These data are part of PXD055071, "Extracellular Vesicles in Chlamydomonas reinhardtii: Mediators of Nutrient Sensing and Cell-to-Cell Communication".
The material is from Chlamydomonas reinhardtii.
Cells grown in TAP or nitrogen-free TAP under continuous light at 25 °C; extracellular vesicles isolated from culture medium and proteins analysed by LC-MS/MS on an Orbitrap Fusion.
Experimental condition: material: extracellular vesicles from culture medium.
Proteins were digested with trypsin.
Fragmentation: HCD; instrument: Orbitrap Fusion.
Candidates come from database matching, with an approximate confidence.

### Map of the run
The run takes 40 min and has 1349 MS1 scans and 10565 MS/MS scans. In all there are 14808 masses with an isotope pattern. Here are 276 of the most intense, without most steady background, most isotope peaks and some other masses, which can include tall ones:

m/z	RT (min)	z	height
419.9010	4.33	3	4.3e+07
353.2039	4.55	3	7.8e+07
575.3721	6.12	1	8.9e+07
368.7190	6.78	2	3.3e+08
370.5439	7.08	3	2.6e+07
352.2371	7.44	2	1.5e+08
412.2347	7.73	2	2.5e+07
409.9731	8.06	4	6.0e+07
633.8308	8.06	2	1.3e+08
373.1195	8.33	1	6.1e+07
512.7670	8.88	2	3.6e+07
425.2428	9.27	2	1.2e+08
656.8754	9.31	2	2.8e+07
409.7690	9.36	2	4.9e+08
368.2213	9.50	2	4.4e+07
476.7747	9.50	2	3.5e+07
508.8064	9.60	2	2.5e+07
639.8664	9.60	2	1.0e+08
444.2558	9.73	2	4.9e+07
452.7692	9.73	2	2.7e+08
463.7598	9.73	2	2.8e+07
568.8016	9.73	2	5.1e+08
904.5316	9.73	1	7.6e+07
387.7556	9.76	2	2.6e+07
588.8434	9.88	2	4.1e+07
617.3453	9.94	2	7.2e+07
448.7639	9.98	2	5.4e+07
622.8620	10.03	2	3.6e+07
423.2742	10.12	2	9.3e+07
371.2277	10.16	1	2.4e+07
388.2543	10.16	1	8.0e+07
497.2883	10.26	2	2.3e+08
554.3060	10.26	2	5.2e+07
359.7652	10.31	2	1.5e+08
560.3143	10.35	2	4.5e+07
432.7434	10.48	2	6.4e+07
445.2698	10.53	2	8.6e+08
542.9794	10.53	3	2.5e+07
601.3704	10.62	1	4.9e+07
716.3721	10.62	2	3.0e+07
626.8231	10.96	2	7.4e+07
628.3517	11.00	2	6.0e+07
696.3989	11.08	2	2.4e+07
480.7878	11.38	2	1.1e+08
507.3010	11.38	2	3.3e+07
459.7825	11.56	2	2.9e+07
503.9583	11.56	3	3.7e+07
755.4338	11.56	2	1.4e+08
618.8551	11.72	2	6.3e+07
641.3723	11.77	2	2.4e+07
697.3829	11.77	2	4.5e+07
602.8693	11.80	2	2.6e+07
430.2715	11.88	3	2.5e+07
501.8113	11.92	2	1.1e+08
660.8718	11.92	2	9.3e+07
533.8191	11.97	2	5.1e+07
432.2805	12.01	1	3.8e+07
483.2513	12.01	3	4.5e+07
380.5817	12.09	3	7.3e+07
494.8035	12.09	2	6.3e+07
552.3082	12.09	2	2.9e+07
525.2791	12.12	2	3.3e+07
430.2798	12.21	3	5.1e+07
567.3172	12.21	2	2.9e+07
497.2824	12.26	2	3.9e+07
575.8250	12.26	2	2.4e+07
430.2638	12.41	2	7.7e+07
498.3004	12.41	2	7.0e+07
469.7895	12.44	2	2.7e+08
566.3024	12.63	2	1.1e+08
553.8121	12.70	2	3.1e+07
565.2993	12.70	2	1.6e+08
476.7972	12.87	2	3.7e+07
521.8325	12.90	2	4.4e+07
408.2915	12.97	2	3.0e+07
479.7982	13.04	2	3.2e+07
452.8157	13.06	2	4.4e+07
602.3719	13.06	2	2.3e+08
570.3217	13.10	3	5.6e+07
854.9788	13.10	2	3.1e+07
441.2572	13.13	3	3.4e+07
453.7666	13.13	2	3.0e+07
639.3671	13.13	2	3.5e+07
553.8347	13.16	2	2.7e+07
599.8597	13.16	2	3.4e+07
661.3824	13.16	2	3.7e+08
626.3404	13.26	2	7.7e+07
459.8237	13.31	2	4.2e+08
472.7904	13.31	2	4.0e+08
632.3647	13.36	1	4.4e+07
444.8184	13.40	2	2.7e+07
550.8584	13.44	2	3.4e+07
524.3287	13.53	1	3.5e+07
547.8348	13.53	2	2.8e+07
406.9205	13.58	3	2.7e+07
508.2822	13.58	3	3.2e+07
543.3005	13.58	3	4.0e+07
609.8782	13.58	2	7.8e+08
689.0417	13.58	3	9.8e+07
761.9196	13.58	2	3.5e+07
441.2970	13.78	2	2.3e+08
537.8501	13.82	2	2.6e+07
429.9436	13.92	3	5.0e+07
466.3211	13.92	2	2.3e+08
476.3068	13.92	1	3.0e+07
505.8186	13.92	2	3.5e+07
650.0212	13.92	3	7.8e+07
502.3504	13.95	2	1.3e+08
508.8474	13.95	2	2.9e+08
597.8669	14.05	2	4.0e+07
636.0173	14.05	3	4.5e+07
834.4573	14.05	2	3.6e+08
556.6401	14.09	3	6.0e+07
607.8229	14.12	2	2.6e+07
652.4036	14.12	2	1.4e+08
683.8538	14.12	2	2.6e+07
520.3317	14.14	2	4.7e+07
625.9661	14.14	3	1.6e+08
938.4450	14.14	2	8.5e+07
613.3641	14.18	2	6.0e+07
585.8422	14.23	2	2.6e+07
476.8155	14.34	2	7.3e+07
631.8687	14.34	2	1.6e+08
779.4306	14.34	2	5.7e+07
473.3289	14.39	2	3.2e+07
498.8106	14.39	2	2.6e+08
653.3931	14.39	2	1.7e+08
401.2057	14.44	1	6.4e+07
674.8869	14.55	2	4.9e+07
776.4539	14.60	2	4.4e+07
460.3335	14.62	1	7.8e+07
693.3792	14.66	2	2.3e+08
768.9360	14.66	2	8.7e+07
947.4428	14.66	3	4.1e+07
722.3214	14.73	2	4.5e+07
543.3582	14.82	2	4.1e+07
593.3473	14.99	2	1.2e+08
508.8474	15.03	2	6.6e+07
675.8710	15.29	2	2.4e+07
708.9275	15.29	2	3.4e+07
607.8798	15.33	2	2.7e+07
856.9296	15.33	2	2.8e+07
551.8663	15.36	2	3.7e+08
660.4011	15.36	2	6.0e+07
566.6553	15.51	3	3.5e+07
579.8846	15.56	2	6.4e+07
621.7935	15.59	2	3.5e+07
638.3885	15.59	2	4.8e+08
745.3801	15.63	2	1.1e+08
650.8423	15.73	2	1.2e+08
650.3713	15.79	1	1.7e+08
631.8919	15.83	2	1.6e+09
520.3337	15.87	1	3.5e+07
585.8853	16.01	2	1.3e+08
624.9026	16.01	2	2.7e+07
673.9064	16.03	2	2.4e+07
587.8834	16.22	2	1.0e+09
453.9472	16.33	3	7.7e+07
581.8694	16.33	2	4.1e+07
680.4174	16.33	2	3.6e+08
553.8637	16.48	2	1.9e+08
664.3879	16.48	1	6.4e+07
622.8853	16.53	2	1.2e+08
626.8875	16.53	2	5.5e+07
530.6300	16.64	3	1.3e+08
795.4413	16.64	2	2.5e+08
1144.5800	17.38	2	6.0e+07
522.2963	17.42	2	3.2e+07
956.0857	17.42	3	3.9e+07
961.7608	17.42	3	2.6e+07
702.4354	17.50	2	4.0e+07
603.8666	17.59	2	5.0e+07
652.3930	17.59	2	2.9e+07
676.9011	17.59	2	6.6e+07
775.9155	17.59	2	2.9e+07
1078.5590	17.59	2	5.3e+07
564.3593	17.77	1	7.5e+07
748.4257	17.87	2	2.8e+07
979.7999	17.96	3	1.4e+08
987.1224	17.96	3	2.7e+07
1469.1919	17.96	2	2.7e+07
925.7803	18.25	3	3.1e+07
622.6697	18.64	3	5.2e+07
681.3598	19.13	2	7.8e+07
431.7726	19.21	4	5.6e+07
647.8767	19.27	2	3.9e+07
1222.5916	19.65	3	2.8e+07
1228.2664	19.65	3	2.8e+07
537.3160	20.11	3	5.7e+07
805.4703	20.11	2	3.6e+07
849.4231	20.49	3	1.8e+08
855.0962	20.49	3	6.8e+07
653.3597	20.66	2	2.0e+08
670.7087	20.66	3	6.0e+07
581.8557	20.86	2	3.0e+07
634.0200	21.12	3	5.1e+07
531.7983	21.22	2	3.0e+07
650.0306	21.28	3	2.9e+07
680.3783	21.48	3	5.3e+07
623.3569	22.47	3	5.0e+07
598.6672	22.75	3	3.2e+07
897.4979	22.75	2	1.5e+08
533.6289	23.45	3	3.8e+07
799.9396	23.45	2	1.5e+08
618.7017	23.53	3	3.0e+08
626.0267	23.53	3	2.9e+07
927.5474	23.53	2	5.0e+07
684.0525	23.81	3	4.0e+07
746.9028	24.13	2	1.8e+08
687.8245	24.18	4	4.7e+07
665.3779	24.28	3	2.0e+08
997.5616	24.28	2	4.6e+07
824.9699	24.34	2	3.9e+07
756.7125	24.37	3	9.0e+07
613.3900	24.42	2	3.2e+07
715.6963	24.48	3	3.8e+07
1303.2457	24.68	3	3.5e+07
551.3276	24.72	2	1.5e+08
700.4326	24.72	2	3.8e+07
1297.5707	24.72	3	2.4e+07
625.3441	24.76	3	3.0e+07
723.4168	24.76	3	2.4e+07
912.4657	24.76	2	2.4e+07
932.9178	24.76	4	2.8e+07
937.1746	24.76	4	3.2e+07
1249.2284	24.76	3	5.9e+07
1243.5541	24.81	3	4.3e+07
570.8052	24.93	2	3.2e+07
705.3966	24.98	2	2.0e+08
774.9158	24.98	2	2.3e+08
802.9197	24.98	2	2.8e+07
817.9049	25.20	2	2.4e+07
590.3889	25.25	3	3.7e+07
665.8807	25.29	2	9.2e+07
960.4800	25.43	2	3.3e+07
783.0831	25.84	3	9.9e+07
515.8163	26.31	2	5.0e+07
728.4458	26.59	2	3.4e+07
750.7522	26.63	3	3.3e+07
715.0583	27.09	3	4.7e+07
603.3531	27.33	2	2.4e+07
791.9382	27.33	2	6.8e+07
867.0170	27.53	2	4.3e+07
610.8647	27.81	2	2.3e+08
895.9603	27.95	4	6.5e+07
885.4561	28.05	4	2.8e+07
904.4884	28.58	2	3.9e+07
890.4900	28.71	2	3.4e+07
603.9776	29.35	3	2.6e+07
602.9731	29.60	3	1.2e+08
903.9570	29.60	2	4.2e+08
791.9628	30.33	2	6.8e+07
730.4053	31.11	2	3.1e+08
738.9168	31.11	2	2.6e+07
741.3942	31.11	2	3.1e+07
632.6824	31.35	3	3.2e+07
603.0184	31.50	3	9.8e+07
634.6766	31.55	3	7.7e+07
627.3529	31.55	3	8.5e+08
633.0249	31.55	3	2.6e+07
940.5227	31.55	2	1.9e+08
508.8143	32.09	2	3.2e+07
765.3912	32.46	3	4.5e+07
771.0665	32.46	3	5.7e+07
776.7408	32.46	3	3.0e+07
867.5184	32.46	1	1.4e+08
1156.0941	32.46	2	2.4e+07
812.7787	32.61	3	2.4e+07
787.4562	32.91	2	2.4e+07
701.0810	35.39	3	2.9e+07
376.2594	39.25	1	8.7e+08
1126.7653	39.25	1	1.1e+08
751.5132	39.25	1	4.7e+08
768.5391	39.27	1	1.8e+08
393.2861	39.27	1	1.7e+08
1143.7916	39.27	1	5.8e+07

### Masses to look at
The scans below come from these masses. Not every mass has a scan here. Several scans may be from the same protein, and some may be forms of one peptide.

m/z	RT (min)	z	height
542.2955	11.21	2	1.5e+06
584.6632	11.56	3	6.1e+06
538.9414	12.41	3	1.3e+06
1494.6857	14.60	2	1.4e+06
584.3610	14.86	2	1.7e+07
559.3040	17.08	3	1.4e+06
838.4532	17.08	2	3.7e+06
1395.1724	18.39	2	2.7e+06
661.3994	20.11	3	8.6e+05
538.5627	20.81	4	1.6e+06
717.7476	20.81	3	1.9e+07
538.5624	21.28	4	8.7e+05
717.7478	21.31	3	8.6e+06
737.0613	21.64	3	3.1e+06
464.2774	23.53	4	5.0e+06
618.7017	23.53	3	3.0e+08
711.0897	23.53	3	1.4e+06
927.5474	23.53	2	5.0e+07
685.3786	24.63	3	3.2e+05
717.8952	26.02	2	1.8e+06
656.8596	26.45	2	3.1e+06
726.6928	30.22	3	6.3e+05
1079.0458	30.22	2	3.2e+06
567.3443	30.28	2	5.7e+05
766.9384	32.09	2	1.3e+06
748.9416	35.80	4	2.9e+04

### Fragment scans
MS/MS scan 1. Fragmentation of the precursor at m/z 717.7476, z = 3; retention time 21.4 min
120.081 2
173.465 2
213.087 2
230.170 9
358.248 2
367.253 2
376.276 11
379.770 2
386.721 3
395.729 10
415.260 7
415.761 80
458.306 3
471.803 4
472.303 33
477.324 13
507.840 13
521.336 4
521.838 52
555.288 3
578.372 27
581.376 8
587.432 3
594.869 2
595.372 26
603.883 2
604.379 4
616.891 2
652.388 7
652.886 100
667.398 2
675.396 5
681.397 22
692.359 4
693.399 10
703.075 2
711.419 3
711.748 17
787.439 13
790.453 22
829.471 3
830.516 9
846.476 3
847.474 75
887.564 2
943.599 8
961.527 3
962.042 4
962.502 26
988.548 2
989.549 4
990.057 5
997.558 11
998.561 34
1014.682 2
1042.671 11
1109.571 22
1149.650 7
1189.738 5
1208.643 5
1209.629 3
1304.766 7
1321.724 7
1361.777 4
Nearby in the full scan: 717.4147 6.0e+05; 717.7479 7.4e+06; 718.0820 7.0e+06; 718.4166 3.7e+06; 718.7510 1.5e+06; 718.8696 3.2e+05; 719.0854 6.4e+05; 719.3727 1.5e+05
Match: [+229.1629]-K[+229.1629]QDIVFN[+0.9840]GPDTTK[+229.1629]
Match confidence: 99%
Next best: none found
Peak labels: {"120.081": "imm. F", "213.087": "internal PD", "230.170": "tag ion", "358.248": "b2^2", "376.276": "y1", "386.721": "y5-H2O^2", "395.729": "y5^2", "415.761": "b3^2", "472.303": "b4^2", "477.324": "y2", "521.838": "b5^2", "555.288": "y8^2", "578.372": "y3", "587.432": "b1", "595.372": "b6^2", "652.886": "b7^2", "675.396": "y4-H2O", "681.397": "b8^2", "693.399": "y4", "711.748": "p-H2O^3", "787.439": "b10^2", "790.453": "y5", "829.471": "y6-H2O", "830.516": "b3", "847.474": "y6", "943.599": "b4", "962.502": "y7", "1042.671": "b5", "1109.571": "y8", "1189.738": "b6", "1208.643": "y9", "1304.766": "b7", "1321.724": "y10", "1361.777": "b8"}

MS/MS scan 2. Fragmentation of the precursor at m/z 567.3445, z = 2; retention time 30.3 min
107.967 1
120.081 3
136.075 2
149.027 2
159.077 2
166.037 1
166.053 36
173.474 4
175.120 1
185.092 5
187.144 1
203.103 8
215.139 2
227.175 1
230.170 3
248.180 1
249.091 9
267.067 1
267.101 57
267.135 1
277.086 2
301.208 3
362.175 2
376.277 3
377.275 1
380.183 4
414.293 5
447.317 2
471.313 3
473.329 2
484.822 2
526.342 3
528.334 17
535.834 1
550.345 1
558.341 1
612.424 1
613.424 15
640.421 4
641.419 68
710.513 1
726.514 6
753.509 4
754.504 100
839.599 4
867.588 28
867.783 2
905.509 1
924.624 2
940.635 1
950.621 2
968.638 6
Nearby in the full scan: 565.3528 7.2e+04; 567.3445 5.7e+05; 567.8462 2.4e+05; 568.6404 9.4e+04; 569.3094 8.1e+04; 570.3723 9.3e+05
Match: [+229.1629]-ALGGILITM[+15.9949]
Match confidence: 99%
Next best: none found
Peak labels: {"166.053": "y1", "187.144": "internal IT-CO", "203.103": "y2-CH4SO", "215.139": "internal IT", "227.175": "internal IL", "230.170": "tag ion", "249.091": "y2-H2O", "267.101": "y2", "301.208": "b1", "362.175": "y3-H2O", "380.183": "y3", "414.293": "b2", "471.313": "b3", "528.334": "b4", "558.341": "p-H2O^2", "613.424": "a5", "641.419": "b5", "754.504": "b6", "867.588": "b7", "940.635": "a8", "950.621": "b8-H2O", "968.638": "b8"}

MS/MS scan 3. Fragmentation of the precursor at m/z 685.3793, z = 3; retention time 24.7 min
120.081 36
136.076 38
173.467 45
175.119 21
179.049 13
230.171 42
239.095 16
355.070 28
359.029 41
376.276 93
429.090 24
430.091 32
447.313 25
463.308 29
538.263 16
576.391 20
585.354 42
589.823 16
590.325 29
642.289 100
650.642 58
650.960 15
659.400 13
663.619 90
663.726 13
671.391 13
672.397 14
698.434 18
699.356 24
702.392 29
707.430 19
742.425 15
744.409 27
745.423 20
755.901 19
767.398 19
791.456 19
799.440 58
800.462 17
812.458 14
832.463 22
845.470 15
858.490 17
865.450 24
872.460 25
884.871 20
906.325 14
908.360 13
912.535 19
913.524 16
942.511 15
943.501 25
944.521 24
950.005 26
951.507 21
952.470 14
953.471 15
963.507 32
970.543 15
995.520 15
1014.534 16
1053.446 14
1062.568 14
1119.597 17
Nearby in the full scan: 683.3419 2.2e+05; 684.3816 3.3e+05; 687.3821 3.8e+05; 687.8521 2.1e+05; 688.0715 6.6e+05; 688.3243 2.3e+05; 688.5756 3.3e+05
Match: [+229.1629]-QALEAGLQAAQGDVVQAR
Match confidence: 85%
Next best: none found
Peak labels: {"175.119": "y1", "230.171": "tag ion", "671.391": "b4", "742.425": "b5", "744.409": "y7", "799.440": "b6", "872.460": "y8", "912.535": "b7", "943.501": "y9", "1014.534": "y10"}

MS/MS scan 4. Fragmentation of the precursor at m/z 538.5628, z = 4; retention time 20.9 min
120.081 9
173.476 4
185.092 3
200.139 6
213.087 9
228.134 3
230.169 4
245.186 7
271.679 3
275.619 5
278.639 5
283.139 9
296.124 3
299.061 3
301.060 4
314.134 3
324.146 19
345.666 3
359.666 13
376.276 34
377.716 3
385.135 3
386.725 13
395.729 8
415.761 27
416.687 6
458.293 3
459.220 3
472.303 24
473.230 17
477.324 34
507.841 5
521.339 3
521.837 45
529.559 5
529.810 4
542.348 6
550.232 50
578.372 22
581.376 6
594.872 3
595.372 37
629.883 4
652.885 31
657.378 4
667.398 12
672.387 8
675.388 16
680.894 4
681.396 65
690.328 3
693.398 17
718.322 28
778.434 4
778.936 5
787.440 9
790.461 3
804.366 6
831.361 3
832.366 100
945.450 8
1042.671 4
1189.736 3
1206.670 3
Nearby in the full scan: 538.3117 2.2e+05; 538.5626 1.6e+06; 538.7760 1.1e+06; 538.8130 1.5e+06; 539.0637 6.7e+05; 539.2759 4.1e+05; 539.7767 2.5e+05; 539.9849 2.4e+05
Same neutral mass as scan 1, in a different charge state and at about the same time. The peaks in common include that scan's b7^2, b8^2, b10^2, y1, y2, y3, y4 and y5^2.
Match: [+229.1629]-K[+229.1629]QDIVFN[+0.9840]GPDTTK[+229.1629]
Match confidence: 99%
Next best: none found
Peak labels: {"120.081": "imm. F", "185.092": "internal PD-CO", "213.087": "internal PD", "230.169": "tag ion", "296.124": "internal PDT-H2O", "314.134": "internal PDT", "376.276": "y1", "385.135": "internal N[+0.9840]GPD", "386.725": "y5-H2O^2", "395.729": "y5^2", "415.761": "b3^2", "472.303": "b4^2", "477.324": "y2", "521.837": "b5^2", "578.372": "y3", "595.372": "b6^2", "652.885": "b7^2", "672.387": "b8-H2O^2", "675.388": "y4-H2O", "681.396": "b8^2", "693.398": "y4", "778.434": "b10-H2O^2", "778.936": "b10-H2O^2 isotope", "787.440": "b10^2", "1042.671": "b5", "1189.736": "b6"}

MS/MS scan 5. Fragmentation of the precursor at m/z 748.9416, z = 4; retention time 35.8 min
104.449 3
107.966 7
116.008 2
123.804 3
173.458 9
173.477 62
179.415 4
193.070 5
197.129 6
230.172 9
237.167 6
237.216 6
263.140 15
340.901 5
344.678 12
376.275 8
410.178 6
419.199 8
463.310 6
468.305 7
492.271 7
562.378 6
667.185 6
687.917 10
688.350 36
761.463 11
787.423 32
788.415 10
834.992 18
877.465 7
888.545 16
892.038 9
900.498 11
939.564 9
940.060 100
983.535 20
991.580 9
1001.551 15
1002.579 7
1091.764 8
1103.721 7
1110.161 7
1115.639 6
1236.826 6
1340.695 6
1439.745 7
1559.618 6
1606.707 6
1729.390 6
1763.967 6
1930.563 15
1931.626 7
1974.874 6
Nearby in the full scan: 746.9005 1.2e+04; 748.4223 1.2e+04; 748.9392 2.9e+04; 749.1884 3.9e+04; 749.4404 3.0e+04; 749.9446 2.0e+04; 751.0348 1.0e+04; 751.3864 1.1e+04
Match: [+229.1629]-AGTNN[+0.9840]VLTLPIFFK[+229.1629]EPTQVSK[+229.1629]
Match confidence: 70%
Next best: [+229.1629]-AGTN[+0.9840]NVLTLPIFFK[+229.1629]EPTQVSK[+229.1629] - 25%
The fragments leave the site open.
Peak labels under the best match: {"230.172": "tag ion", "376.275": "y1", "463.310": "y2", "562.378": "y3", "687.917": "y8^2", "688.350": "b5", "761.463": "y9^2", "787.423": "b6", "834.992": "y10^2", "888.545": "y6", "900.498": "b7", "940.060": "y12^2", "983.535": "b8-H2O", "991.580": "internal PIFFK[+229.1629]E", "1001.551": "b8"}

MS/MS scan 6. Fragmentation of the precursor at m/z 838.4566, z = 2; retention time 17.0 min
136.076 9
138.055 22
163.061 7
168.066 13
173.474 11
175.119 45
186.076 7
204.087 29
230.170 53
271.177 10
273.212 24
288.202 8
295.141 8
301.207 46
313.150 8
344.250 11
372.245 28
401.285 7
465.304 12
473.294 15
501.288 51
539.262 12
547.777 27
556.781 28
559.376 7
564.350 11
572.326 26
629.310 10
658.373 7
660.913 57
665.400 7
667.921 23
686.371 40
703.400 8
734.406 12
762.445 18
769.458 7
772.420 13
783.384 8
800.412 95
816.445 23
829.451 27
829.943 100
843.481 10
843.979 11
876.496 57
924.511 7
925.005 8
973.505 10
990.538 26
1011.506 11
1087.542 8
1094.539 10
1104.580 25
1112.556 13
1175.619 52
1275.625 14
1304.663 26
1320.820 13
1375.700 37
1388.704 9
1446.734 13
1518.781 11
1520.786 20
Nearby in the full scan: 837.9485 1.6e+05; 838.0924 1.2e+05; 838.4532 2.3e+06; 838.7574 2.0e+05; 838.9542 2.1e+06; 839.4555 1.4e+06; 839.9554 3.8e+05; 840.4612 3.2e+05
Match: [+229.1629]-AAEANNPNTYIIR
Match confidence: 99%
Next best: none found
Peak labels: {"136.076": "imm. Y", "175.119": "y1", "230.170": "tag ion", "271.177": "y2-NH3", "273.212": "a1", "288.202": "y2", "295.141": "internal PNT-H2O", "301.207": "b1", "313.150": "internal PNT", "344.250": "a2", "372.245": "b2", "401.285": "y3", "473.294": "a3", "501.288": "b3", "564.350": "y4", "572.326": "b4", "658.373": "a5", "665.400": "y5", "686.371": "b5", "772.420": "a6", "783.384": "b6-NH3", "800.412": "b6", "829.451": "p-H2O^2", "829.943": "p-NH3^2", "876.496": "y7", "973.505": "y8-NH3", "990.538": "y8", "1011.506": "b8", "1094.539": "b9-H2O", "1104.580": "y9", "1112.556": "b9", "1175.619": "y10", "1275.625": "b10", "1304.663": "y11", "1375.700": "y12", "1388.704": "b11"}

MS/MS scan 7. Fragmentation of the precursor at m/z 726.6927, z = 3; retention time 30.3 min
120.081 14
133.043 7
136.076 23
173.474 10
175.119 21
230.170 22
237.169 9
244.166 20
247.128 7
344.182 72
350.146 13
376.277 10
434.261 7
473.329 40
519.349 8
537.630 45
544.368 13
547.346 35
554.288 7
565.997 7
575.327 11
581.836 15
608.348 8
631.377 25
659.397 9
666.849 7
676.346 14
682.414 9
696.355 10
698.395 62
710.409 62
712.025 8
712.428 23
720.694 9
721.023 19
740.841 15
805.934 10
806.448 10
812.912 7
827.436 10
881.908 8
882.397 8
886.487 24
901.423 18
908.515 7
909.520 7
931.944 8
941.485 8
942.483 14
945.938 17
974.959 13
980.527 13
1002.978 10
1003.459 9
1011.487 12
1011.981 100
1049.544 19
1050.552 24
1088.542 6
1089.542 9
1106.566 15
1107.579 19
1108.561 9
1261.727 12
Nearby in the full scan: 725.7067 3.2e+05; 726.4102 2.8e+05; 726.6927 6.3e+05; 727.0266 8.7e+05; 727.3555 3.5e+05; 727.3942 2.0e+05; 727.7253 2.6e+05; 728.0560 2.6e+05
Match: no peptide assigned

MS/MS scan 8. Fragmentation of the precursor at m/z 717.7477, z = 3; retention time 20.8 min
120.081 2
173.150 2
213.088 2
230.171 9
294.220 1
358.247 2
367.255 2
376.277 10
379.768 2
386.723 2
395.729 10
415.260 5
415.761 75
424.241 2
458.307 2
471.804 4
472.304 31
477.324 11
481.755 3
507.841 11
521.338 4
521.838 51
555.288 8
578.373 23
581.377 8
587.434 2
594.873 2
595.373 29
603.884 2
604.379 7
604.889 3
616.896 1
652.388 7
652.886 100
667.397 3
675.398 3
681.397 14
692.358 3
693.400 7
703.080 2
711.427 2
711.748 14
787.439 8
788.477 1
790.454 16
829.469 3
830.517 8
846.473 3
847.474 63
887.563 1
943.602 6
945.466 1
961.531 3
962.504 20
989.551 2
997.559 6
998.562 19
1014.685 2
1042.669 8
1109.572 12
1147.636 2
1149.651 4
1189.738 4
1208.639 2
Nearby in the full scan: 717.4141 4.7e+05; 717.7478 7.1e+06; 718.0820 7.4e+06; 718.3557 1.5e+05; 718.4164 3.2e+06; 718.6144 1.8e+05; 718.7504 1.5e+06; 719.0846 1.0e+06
The same precursor as scan 1. The peaks in common include scan 1's y4, y5, y5^2, y6, y7, y8, y8^2 and y9.
Match: [+229.1629]-K[+229.1629]QDIVFN[+0.9840]GPDTTK[+229.1629]
Match confidence: 99%
Next best: none found
Peak labels: {"120.081": "imm. F", "213.088": "internal PD", "230.171": "tag ion", "294.220": "b1^2", "358.247": "b2^2", "376.277": "y1", "386.723": "y5-H2O^2", "395.729": "y5^2", "415.761": "b3^2", "424.241": "y6^2", "472.304": "b4^2", "477.324": "y2", "481.755": "y7^2", "521.838": "b5^2", "555.288": "y8^2", "578.373": "y3", "587.434": "b1", "595.373": "b6^2", "652.886": "b7^2", "681.397": "b8^2", "693.400": "y4", "711.748": "p-H2O^3", "787.439": "b10^2", "790.454": "y5", "829.469": "y6-H2O", "830.517": "b3", "847.474": "y6", "943.602": "b4", "962.504": "y7", "1042.669": "b5", "1109.572": "y8", "1189.738": "b6", "1208.639": "y9"}

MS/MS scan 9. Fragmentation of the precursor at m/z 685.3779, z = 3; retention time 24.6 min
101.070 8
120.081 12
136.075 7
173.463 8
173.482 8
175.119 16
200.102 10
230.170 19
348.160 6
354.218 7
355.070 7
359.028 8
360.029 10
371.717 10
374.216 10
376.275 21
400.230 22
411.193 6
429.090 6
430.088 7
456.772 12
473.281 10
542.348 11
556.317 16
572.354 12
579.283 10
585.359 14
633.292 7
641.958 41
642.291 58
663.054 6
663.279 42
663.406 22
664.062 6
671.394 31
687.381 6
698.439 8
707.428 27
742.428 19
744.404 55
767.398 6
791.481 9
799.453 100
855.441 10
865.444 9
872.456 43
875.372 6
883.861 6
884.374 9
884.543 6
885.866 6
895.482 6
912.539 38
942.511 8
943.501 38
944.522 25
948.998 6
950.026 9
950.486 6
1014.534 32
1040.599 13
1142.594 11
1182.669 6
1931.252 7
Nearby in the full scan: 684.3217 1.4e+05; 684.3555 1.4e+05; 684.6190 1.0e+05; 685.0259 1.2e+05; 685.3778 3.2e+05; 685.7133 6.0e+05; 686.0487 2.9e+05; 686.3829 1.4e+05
Same precursor as scan 3 and at about the same time. Recurring here: scan 3's b5, b6, b7, y1, y7, y8, y9 and y10.
Match: [+229.1629]-QALEAGLQAAQGDVVQAR
Match confidence: 99%
Next best: none found
Peak labels: {"101.070": "imm. Q", "175.119": "y1", "200.102": "internal QA", "230.170": "tag ion", "374.216": "y3", "473.281": "y4", "542.348": "b3", "572.354": "y5", "671.394": "b4", "687.381": "y6", "742.428": "b5", "744.404": "y7", "799.453": "b6", "855.441": "y8-NH3", "872.456": "y8", "884.543": "a7", "912.539": "b7", "943.501": "y9", "1014.534": "y10", "1040.599": "b8", "1142.594": "y11", "1182.669": "b10"}

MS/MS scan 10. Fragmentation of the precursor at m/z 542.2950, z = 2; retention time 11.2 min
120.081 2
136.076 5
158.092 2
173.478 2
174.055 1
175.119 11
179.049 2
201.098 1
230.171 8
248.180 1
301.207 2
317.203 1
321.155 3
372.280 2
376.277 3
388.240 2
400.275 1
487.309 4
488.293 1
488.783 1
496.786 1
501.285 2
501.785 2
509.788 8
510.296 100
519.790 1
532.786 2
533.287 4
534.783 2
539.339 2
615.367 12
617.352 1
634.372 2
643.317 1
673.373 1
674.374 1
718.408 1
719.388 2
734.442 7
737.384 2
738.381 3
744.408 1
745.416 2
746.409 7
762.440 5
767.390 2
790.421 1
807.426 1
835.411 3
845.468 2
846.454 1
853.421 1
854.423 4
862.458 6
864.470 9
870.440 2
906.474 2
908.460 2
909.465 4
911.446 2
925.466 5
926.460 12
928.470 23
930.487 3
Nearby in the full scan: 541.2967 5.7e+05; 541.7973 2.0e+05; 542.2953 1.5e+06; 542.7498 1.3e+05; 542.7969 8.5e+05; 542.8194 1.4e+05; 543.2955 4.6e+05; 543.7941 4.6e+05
Match: [+229.1629]-SAVQMYR
Match confidence: 95%
Next best: none found
Peak labels: {"136.076": "imm. Y", "158.092": "y1-NH3", "175.119": "y1", "230.171": "tag ion", "317.203": "b1", "321.155": "y2-NH3", "388.240": "b2", "487.309": "b3", "533.287": "p-H2O^2", "615.367": "b4", "718.408": "a5", "746.409": "b5", "767.390": "y6", "909.465": "b6"}

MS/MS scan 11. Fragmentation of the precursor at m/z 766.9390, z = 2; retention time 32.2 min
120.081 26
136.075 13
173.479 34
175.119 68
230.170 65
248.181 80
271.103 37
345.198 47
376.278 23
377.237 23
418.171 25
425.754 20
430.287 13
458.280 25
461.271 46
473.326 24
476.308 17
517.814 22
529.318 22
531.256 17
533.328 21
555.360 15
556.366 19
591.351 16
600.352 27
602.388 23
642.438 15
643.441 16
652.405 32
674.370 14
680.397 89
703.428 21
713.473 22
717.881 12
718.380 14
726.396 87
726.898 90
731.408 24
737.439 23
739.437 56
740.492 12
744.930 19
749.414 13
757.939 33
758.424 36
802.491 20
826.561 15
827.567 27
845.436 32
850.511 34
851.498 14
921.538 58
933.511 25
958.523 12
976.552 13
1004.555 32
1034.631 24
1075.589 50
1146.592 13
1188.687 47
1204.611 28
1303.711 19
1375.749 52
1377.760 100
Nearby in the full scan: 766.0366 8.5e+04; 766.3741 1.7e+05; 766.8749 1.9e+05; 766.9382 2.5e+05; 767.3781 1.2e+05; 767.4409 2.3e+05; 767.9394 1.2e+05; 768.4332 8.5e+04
Match: [+229.1629]-DIAAMNLTSVLR
Match confidence: 99%
Next best: none found
Peak labels: {"175.119": "y1", "230.170": "tag ion", "345.198": "b1", "430.287": "a2", "458.280": "b2", "529.318": "b3", "600.352": "b4", "731.408": "b5", "757.939": "p-H2O^2", "758.424": "p-NH3^2", "802.491": "y7", "845.436": "b6", "933.511": "y8", "958.523": "b7", "1004.555": "y9", "1075.589": "y10", "1146.592": "b9", "1188.687": "y11"}

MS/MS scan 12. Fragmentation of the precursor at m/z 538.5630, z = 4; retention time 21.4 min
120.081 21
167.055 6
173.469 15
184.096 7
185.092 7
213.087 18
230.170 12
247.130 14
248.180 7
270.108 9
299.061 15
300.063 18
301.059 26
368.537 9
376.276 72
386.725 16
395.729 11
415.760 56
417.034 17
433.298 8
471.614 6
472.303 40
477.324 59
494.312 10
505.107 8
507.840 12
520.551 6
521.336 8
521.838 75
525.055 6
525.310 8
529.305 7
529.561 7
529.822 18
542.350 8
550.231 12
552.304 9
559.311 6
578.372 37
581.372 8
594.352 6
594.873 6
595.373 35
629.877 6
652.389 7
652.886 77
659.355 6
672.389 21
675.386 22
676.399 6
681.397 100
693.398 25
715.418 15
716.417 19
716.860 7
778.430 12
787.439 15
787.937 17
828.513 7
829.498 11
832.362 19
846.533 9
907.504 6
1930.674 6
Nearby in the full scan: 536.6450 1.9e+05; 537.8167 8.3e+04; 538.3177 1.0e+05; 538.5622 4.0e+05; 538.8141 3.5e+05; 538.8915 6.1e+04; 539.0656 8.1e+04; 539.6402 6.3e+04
The same precursor as scan 4. Shared peaks include scan 4's b7^2, b8^2, b10^2, y1, y2, y3, y4 and y5^2.
Match: [+229.1629]-K[+229.1629]QDIVFN[+0.9840]GPDTTK[+229.1629]
Match confidence: 98%
Next best: none found
Peak labels: {"120.081": "imm. F", "185.092": "internal PD-CO", "213.087": "internal PD", "230.170": "tag ion", "270.108": "internal N[+0.9840]GP", "376.276": "y1", "386.725": "y5-H2O^2", "395.729": "y5^2", "415.760": "b3^2", "472.303": "b4^2", "477.324": "y2", "521.838": "b5^2", "578.372": "y3", "595.373": "b6^2", "652.886": "b7^2", "672.389": "b8-H2O^2", "675.386": "y4-H2O", "681.397": "b8^2", "693.398": "y4", "778.430": "b10-H2O^2", "787.439": "b10^2", "787.937": "b10^2 isotope"}

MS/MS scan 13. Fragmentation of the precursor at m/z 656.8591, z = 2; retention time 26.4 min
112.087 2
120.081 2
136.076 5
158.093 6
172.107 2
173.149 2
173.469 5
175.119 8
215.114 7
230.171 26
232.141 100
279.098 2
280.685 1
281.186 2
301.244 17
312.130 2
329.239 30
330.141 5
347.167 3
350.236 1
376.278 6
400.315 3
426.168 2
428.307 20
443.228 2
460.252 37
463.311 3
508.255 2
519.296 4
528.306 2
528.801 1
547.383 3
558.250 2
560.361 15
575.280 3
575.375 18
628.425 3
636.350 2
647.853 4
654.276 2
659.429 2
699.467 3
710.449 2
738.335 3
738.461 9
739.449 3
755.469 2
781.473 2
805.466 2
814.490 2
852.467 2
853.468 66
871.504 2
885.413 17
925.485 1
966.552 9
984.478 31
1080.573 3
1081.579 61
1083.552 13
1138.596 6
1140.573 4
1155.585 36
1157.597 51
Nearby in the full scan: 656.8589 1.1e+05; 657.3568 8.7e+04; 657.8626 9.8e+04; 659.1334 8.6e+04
Match: [+229.1629]-VVFYDLN[+0.9840]GR
Match confidence: 99%
Next best: none found
Peak labels: {"112.087": "imm. R-NH3", "120.081": "imm. F", "136.076": "imm. Y", "158.093": "y1-NH3", "175.119": "y1", "215.114": "y2-NH3", "230.171": "tag ion", "232.141": "y2", "279.098": "internal YD", "301.244": "a1", "329.239": "b1", "330.141": "y3-NH3", "347.167": "y3", "400.315": "a2", "426.168": "internal FYD", "428.307": "b2", "443.228": "y4-NH3", "460.252": "y4", "547.383": "a3", "558.250": "y5-NH3", "575.280": "y5", "575.375": "b3", "647.853": "p-H2O^2", "853.468": "b5", "885.413": "y7", "966.552": "b6", "984.478": "y8", "1081.579": "b7", "1138.596": "b8"}

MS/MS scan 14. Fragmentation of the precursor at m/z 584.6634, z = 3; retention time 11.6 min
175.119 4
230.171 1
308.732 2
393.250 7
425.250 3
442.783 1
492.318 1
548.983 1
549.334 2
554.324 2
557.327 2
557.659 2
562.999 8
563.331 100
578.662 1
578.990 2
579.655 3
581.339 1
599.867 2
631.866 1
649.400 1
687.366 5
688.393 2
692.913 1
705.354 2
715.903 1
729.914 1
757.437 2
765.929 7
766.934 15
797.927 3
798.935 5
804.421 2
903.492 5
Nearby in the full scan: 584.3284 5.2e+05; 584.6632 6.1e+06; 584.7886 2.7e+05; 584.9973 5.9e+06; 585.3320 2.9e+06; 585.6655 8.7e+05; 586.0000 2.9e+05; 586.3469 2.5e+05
Match: [+229.1629]-M[+15.9949]K[+229.1629]DVVNTVSER
Match confidence: 90%
Next best: none found
Peak labels: {"175.119": "y1", "230.171": "tag ion", "425.250": "b3^2", "563.331": "p-CH4SO^3", "578.662": "p-H2O^3", "578.990": "p-NH3^3", "581.339": "b6^2", "631.866": "b7^2", "688.393": "y10^2", "705.354": "y6", "715.903": "b9-H2O^2", "804.421": "y7", "903.492": "y8"}

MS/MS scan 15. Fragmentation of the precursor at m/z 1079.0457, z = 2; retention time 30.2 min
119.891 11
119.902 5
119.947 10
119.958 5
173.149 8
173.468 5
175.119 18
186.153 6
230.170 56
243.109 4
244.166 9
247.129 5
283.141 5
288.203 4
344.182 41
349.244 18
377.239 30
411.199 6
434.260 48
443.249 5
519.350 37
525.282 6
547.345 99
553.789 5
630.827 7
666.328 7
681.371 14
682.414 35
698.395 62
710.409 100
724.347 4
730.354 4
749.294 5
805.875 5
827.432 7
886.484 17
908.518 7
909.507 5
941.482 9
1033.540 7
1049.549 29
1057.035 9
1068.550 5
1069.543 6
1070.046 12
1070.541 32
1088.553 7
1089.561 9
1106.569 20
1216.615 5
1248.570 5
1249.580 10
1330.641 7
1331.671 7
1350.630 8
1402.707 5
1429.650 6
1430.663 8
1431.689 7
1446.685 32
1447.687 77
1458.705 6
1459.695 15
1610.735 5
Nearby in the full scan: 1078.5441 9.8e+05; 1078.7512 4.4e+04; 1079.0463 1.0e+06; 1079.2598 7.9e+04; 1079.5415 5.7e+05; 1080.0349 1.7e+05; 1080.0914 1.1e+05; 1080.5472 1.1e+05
Match: [+229.1629]-FGLYPTC[+57.0215]FNEPANQLR selected as M+1
Match confidence: 98%
Next best: none found
Peak labels: {"175.119": "y1", "230.170": "tag ion", "243.109": "internal NQ", "283.141": "internal PAN", "288.203": "y2", "349.244": "a1", "377.239": "b1", "411.199": "internal PANQ", "434.260": "b2", "519.350": "a3", "547.345": "b3", "681.371": "y6-NH3", "682.414": "a4", "698.395": "y6", "710.409": "b4", "749.294": "internal PTC[+57.0215]FNE", "827.432": "y7", "908.518": "b6", "941.482": "y8", "1068.550": "b7", "1069.543": "p-H2O^2", "1070.046": "p-NH3^2", "1070.541": "y9-H2O", "1088.553": "y9", "1089.561": "y9 isotope", "1248.570": "y10", "1249.580": "y10 isotope", "1429.650": "y12-NH3", "1430.663": "y12-NH3 isotope", "1446.685": "y12", "1447.687": "y12 isotope", "1458.705": "b10"}

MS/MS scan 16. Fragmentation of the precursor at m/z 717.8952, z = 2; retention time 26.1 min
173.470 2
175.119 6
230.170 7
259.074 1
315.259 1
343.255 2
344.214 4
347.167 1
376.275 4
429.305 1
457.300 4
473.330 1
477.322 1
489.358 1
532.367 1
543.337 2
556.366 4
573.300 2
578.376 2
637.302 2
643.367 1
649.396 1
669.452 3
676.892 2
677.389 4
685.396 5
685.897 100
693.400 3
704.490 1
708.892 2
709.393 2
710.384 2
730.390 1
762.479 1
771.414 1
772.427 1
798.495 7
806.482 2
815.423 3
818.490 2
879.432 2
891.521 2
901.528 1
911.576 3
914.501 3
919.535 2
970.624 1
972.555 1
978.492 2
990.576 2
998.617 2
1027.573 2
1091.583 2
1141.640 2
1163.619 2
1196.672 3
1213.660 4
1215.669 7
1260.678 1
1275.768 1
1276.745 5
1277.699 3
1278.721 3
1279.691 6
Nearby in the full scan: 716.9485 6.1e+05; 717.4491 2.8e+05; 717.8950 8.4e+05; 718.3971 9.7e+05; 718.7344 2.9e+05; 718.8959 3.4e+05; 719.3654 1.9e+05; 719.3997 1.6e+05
Match: [+229.1629]-NLVLEISM[+15.9949]DR
Match confidence: 95%
Next best: none found
Peak labels: {"175.119": "y1", "230.170": "tag ion", "344.214": "b1", "429.305": "a2", "457.300": "b2", "556.366": "b3", "573.300": "y5-CH4SO", "637.302": "y5", "669.452": "b4", "685.897": "p-CH4SO^2", "708.892": "p-H2O^2", "709.393": "p-NH3^2", "798.495": "b5", "815.423": "y7-CH4SO", "879.432": "y7", "911.576": "b6", "914.501": "y8-CH4SO", "978.492": "y8", "998.617": "b7", "1091.583": "y9", "1196.672": "b9-CH4SO", "1260.678": "b9"}

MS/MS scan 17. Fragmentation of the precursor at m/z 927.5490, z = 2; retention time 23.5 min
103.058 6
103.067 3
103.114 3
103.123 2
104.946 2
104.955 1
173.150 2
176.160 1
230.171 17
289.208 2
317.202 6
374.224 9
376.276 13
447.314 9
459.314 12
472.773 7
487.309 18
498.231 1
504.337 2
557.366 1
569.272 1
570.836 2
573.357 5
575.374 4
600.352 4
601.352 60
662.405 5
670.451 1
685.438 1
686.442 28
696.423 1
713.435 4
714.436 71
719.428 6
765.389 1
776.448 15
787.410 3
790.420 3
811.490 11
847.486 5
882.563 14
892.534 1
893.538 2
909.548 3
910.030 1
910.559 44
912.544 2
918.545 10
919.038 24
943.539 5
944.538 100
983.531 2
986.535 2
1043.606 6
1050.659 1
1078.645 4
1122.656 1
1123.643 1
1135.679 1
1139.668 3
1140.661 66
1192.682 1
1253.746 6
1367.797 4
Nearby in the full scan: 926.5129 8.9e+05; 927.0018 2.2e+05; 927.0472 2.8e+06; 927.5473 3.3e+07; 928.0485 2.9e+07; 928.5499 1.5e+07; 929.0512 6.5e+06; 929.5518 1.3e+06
Match: [+229.1629]-SGINLPVPAGGSQAK[+229.1629]
Match confidence: 99%
Next best: none found
Peak labels: {"230.171": "tag ion", "289.208": "a1", "317.202": "b1", "374.224": "b2", "376.276": "y1", "447.314": "y2", "459.314": "a3", "472.773": "y8^2", "487.309": "b3", "498.231": "internal PAGGSQ", "557.366": "y3-H2O", "570.836": "y10^2", "573.357": "a4", "575.374": "y3", "601.352": "b4", "662.405": "y4", "686.442": "a5", "696.423": "b5-H2O", "714.436": "b5", "719.428": "y5", "776.448": "y6", "811.490": "b6", "847.486": "y7", "882.563": "a7", "893.538": "b7-NH3", "910.559": "b7", "918.545": "p-H2O^2", "919.038": "p-NH3^2", "944.538": "y8", "1043.606": "y9", "1050.659": "a9", "1078.645": "b9", "1122.656": "y10-H2O", "1123.643": "y10-NH3", "1135.679": "b10", "1140.661": "y10", "1192.682": "b11", "1253.746": "y11", "1367.797": "y12"}

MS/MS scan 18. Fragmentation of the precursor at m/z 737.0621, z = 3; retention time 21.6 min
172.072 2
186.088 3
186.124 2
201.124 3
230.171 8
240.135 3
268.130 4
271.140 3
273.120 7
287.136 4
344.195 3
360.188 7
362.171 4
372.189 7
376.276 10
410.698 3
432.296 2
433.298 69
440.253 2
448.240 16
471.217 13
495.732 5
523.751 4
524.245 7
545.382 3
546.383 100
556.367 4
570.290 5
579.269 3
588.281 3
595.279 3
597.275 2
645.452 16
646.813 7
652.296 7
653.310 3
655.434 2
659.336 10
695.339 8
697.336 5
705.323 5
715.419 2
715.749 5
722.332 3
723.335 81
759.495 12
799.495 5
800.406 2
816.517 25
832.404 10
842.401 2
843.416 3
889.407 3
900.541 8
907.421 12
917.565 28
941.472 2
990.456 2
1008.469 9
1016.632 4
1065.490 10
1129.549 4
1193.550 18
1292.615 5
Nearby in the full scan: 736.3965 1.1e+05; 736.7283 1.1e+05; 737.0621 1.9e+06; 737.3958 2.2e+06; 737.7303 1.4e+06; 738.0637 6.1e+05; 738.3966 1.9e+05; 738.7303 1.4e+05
Match: [+229.1629]-W[+31.9898]M[+15.9949]GAPSTGQVTGNVLGK[+229.1629]
Match confidence: 90%
Next best: none found
Peak labels: {"172.072": "internal GN", "186.088": "internal GQ", "201.124": "internal VT", "230.171": "tag ion", "271.140": "internal GNV", "273.120": "internal TGN", "287.136": "internal TGQ", "372.189": "internal VTGN", "376.276": "y1", "433.298": "y2", "448.240": "b1", "546.383": "y3", "570.290": "internal PSTGQV", "595.279": "b2", "645.452": "y4", "652.296": "b3", "659.336": "b4-CH4SO", "695.339": "a4", "705.323": "b4-H2O", "723.335": "b4", "759.495": "y5", "799.495": "y6-NH3", "816.517": "y6", "889.407": "b6-H2O", "900.541": "y7-NH3", "907.421": "b6", "917.565": "y7", "990.456": "b7-H2O", "1008.469": "b7", "1016.632": "y8", "1065.490": "b8", "1129.549": "b9-CH4SO", "1193.550": "b9", "1292.615": "b10"}

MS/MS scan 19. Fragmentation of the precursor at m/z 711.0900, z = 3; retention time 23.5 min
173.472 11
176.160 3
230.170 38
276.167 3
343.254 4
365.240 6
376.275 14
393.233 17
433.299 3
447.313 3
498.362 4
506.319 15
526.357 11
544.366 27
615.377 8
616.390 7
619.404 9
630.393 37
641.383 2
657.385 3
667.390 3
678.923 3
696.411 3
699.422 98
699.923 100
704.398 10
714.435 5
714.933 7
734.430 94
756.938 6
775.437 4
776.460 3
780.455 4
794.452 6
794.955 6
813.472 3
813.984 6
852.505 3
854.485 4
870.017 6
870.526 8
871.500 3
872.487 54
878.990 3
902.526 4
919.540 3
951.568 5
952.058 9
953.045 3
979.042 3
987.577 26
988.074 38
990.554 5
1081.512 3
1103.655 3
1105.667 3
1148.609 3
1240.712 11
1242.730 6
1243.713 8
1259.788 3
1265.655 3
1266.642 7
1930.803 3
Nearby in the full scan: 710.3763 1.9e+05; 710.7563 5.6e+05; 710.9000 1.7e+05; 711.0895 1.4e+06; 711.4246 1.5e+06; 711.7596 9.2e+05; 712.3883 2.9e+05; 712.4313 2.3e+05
Match: [+229.1629]-YLIDPAK[+229.1629]PAC[+57.0215]PAK[+229.1629]
Match confidence: 99%
Next best: none found
Peak labels: {"230.170": "tag ion", "365.240": "a1", "376.275": "y1", "393.233": "b1", "447.313": "y2", "506.319": "b2", "526.357": "y3-H2O", "544.366": "y3", "615.377": "y7^2", "619.404": "b3", "630.393": "b7^2", "641.383": "internal DPAK[+229.1629]", "678.923": "b8^2", "699.422": "y9^2", "699.923": "y9^2 isotope", "704.398": "y4", "714.435": "b9^2", "714.933": "b9^2 isotope", "734.430": "b4", "756.938": "y10^2", "775.437": "y5", "794.452": "b10^2", "794.955": "b10^2 isotope", "813.472": "y11^2", "870.017": "y12^2", "870.526": "y12^2 isotope", "872.487": "y6", "902.526": "b6", "1259.788": "b7"}

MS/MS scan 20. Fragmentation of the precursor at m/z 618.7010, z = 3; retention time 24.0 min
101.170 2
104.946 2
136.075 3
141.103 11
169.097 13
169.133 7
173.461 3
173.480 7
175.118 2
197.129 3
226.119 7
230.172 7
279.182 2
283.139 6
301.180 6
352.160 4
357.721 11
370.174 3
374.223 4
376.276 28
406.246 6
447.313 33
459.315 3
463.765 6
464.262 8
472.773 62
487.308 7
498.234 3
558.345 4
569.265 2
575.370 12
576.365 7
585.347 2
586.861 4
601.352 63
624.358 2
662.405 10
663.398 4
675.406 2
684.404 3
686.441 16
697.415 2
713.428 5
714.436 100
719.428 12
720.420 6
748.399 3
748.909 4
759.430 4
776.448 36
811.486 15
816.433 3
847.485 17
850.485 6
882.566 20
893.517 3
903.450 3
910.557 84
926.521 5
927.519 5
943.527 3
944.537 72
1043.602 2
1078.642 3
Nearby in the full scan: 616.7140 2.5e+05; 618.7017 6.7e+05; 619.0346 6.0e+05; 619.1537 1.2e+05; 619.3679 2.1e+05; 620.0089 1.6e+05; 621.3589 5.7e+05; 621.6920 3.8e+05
Same neutral mass as scan 17, in a different charge state. Recurring here: scan 17's y3, y4, y5, y6, y7, y8, y8^2 and y9.
Match: [+229.1629]-SGINLPVPAGGSQAK[+229.1629]
Match confidence: 99%
Next best: none found
Peak labels: {"141.103": "internal PA-CO", "169.097": "internal PA", "169.133": "internal PV-CO", "197.129": "internal PV", "226.119": "internal PAG", "230.172": "tag ion", "283.139": "internal PAGG", "370.174": "internal PAGGS", "374.223": "b2", "376.276": "y1", "447.313": "y2", "459.315": "a3", "463.765": "y8-H2O^2", "464.262": "y8-NH3^2", "472.773": "y8^2", "487.308": "b3", "498.234": "internal PAGGSQ", "558.345": "y3-NH3", "575.370": "y3", "601.352": "b4", "662.405": "y4", "684.404": "y12^2", "686.441": "a5", "697.415": "b5-NH3", "714.436": "b5", "719.428": "y5", "776.448": "y6", "811.486": "b6", "847.485": "y7", "882.566": "a7", "910.557": "b7", "926.521": "y8-H2O", "927.519": "y8-NH3", "944.537": "y8", "1043.602": "y9", "1078.642": "b9"}

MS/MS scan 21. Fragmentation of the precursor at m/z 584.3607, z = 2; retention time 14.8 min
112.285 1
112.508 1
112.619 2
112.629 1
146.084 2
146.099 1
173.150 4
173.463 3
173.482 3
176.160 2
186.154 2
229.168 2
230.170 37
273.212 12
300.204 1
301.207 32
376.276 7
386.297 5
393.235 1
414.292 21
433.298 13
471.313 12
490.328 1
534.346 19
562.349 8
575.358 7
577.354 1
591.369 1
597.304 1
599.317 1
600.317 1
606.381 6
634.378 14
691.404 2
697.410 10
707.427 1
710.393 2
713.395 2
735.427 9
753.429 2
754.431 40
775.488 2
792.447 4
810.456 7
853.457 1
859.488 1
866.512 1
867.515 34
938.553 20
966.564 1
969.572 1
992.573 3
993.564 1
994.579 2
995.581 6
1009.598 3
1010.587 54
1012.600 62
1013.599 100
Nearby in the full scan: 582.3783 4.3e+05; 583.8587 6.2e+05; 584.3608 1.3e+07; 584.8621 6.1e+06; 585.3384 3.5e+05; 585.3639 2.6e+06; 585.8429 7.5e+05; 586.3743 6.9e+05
Match: [+229.1629]-ALGYTGK[+229.1629]
Match confidence: 95%
Next best: none found
Peak labels: {"230.170": "tag ion", "273.212": "a1", "301.207": "b1", "376.276": "y1", "386.297": "a2", "414.292": "b2", "433.298": "y2", "471.313": "b3", "534.346": "y3", "575.358": "p-H2O^2", "606.381": "a4", "634.378": "b4", "697.410": "y4", "707.427": "a5", "735.427": "b5", "754.431": "y5", "792.447": "b6", "867.515": "y6"}

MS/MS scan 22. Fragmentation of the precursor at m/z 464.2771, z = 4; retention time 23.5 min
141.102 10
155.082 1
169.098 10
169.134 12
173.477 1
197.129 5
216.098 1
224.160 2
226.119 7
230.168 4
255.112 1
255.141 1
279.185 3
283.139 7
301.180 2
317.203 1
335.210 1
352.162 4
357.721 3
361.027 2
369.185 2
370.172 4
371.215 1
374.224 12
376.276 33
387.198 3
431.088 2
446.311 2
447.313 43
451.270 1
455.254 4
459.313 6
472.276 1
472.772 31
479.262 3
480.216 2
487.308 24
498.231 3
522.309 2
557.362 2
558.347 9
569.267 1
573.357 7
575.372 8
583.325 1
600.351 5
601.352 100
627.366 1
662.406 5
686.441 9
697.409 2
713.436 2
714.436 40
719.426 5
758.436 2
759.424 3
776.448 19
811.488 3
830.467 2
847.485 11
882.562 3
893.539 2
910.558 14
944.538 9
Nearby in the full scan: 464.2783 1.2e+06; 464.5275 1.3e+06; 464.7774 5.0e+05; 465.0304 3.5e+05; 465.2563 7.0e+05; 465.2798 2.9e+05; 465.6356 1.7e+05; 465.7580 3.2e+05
Same neutral mass as scan 20, in a different charge state. Shared peaks include that scan's y2, y3, y4, y5, y6, y7, y8 and y8^2.
Match: [+229.1629]-SGINLPVPAGGSQAK[+229.1629]
Match confidence: 99%
Next best: none found
Peak labels: {"141.102": "internal PA-CO", "169.098": "internal PA", "169.134": "internal PV-CO", "197.129": "internal PV", "216.098": "internal SQ", "224.160": "y2^2", "226.119": "internal PAG", "230.168": "tag ion", "283.139": "internal PAGG", "317.203": "b1", "370.172": "internal PAGGS", "374.224": "b2", "376.276": "y1", "447.313": "y2", "459.313": "a3", "472.772": "y8^2", "479.262": "internal PVPAGG", "487.308": "b3", "498.231": "internal PAGGSQ", "522.309": "y9^2", "557.362": "y3-H2O", "558.347": "y3-NH3", "573.357": "a4", "575.372": "y3", "601.352": "b4", "662.406": "y4", "686.441": "a5", "697.409": "b5-NH3", "714.436": "b5", "719.426": "y5", "758.436": "y6-H2O", "759.424": "y6-NH3", "776.448": "y6", "811.488": "b6", "847.485": "y7", "882.562": "a7", "910.558": "b7", "944.538": "y8"}

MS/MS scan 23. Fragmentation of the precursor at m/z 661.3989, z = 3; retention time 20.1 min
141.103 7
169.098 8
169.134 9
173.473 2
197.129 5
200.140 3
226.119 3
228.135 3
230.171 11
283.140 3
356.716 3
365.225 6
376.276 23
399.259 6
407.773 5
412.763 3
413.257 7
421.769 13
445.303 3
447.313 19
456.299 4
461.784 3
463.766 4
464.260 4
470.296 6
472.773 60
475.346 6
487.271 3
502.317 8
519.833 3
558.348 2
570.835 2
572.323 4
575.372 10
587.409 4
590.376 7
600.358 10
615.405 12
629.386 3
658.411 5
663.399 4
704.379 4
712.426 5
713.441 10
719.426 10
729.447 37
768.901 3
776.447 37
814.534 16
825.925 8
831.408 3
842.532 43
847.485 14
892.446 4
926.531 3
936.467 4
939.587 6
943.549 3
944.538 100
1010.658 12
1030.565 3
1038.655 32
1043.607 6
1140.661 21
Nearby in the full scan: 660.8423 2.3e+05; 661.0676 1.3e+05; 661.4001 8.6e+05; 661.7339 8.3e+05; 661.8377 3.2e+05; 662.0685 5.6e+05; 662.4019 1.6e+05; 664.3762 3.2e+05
Against scan 17, the neutral mass is about 128.09 Da heavier. Shared peaks include scan 17's y5, y6, y7, y8, y8^2, y9, y10 and y10^2. Shifted by that mass: that scan's b1 to 445.303 (b2 here), b2 to 502.317 (b3 here), b3 to 615.405 (b4 here), b4 to 729.447 (b5 here), b5 to 842.532 (b6 here).
Match: K[+229.1629]SGINLPVPAGGSQAK[+229.1629]
Match confidence: 80%
Next best: [+229.1629]-KSGINLPVPAGGSQAK[+229.1629] - 20%
The fragments leave the site open.
Peak labels under the best match: {"141.103": "internal PA-CO", "169.098": "internal PA", "169.134": "internal PV-CO", "197.129": "internal PV", "200.140": "internal IN-CO", "226.119": "internal PAG", "228.135": "internal IN", "230.171": "tag ion", "283.140": "internal PAGG", "356.716": "b5-NH3^2", "365.225": "b5^2", "376.276": "y1", "412.763": "b6-H2O^2", "413.257": "b6-NH3^2", "421.769": "b6^2", "445.303": "b2", "447.313": "y2", "461.784": "b7-NH3^2", "463.766": "y8-H2O^2", "464.260": "y8-NH3^2", "470.296": "b7^2", "472.773": "y8^2", "502.317": "b3", "519.833": "b8^2", "558.348": "y3-NH3", "570.835": "y10^2", "575.372": "y3", "587.409": "a4", "615.405": "b4", "712.426": "b5-NH3", "719.426": "y5", "729.447": "b5", "776.447": "y6", "814.534": "a6", "842.532": "b6", "847.485": "y7", "926.531": "y8-H2O", "939.587": "b7", "944.538": "y8", "1010.658": "a8", "1038.655": "b8", "1043.607": "y9", "1140.661": "y10"}

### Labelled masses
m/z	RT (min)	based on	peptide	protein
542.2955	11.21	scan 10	[+229.1629]-SAVQMYR	IFT172
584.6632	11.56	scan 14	[+229.1629]-M[+15.9949]K[+229.1629]DVVNTVSER	IFT172
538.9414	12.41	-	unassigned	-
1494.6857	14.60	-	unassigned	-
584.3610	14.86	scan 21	[+229.1629]-ALGYTGK[+229.1629]	Uncharacterized protein (A0A2K3E2D1)
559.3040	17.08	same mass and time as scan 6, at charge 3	[+229.1629]-AAEANNPNTYIIR	IFT172
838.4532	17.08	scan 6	[+229.1629]-AAEANNPNTYIIR	IFT172
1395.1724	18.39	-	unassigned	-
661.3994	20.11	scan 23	K[+229.1629]SGINLPVPAGGSQAK[+229.1629] (site uncertain)	Uncharacterized protein (A0A2K3E2D1)
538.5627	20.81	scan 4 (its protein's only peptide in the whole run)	[+229.1629]-K[+229.1629]QDIVFN[+0.9840]GPDTTK[+229.1629]	4Fe-4S ferredoxin-type domain-containing protein (A0A2K3DZ46) (rests on one peptide)
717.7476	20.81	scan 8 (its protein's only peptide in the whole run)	[+229.1629]-K[+229.1629]QDIVFN[+0.9840]GPDTTK[+229.1629]	4Fe-4S ferredoxin-type domain-containing protein (A0A2K3DZ46) (rests on one peptide)
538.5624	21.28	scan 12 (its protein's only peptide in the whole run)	[+229.1629]-K[+229.1629]QDIVFN[+0.9840]GPDTTK[+229.1629]	4Fe-4S ferredoxin-type domain-containing protein (A0A2K3DZ46) (rests on one peptide)
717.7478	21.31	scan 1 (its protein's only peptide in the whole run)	[+229.1629]-K[+229.1629]QDIVFN[+0.9840]GPDTTK[+229.1629]	4Fe-4S ferredoxin-type domain-containing protein (A0A2K3DZ46) (rests on one peptide)
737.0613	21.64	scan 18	[+229.1629]-W[+31.9898]M[+15.9949]GAPSTGQVTGNVLGK[+229.1629]	Uncharacterized protein (A0A2K3E2D1)
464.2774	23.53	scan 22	[+229.1629]-SGINLPVPAGGSQAK[+229.1629]	Uncharacterized protein (A0A2K3E2D1)
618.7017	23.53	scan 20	[+229.1629]-SGINLPVPAGGSQAK[+229.1629]	Uncharacterized protein (A0A2K3E2D1)
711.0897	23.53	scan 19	[+229.1629]-YLIDPAK[+229.1629]PAC[+57.0215]PAK[+229.1629]	Uncharacterized protein (A0A2K3E2D1)
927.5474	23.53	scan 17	[+229.1629]-SGINLPVPAGGSQAK[+229.1629]	Uncharacterized protein (A0A2K3E2D1)
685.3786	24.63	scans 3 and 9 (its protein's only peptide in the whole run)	[+229.1629]-QALEAGLQAAQGDVVQAR	Uncharacterized protein (A0A2K3CXJ5) (rests on one peptide)
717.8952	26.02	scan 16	[+229.1629]-NLVLEISM[+15.9949]DR	IFT172
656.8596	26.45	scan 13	[+229.1629]-VVFYDLN[+0.9840]GR	IFT172
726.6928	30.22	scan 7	unassigned	-
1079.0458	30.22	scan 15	[+229.1629]-FGLYPTC[+57.0215]FNEPANQLR selected as M+1	Chitin-binding type-4 domain-containing protein (A0A2K3DNH4)
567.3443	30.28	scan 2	[+229.1629]-ALGGILITM[+15.9949]	Uncharacterized protein (A0A2K3E2D1)
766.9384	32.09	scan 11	[+229.1629]-DIAAMNLTSVLR	IFT172
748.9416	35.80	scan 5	[+229.1629]-AGTNN[+0.9840]VLTLPIFFK[+229.1629]EPTQVSK[+229.1629] (site uncertain)	Uncharacterized protein (A0A2K3E2D1)

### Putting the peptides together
- Scans 2, 5, 17, 18, 19, 20, 21, 22 and 23: 7 peptides of Uncharacterized protein (CHLRE_02g102050v5, A0A2K3E2D1). These scans cover residues 132-138, 708-720, 730-750, 769-785, 809-824 and 833-841 of its 883 residues.
- Scans 6, 10, 11, 13, 14 and 16: 6 peptides of Intraflagellar transport protein 172 (IFT172, Q5DM57). These scans cover residues 57-69, 224-232, 1066-1072, 1341-1351, 1566-1577 and 1661-1670 of its 1755 residues.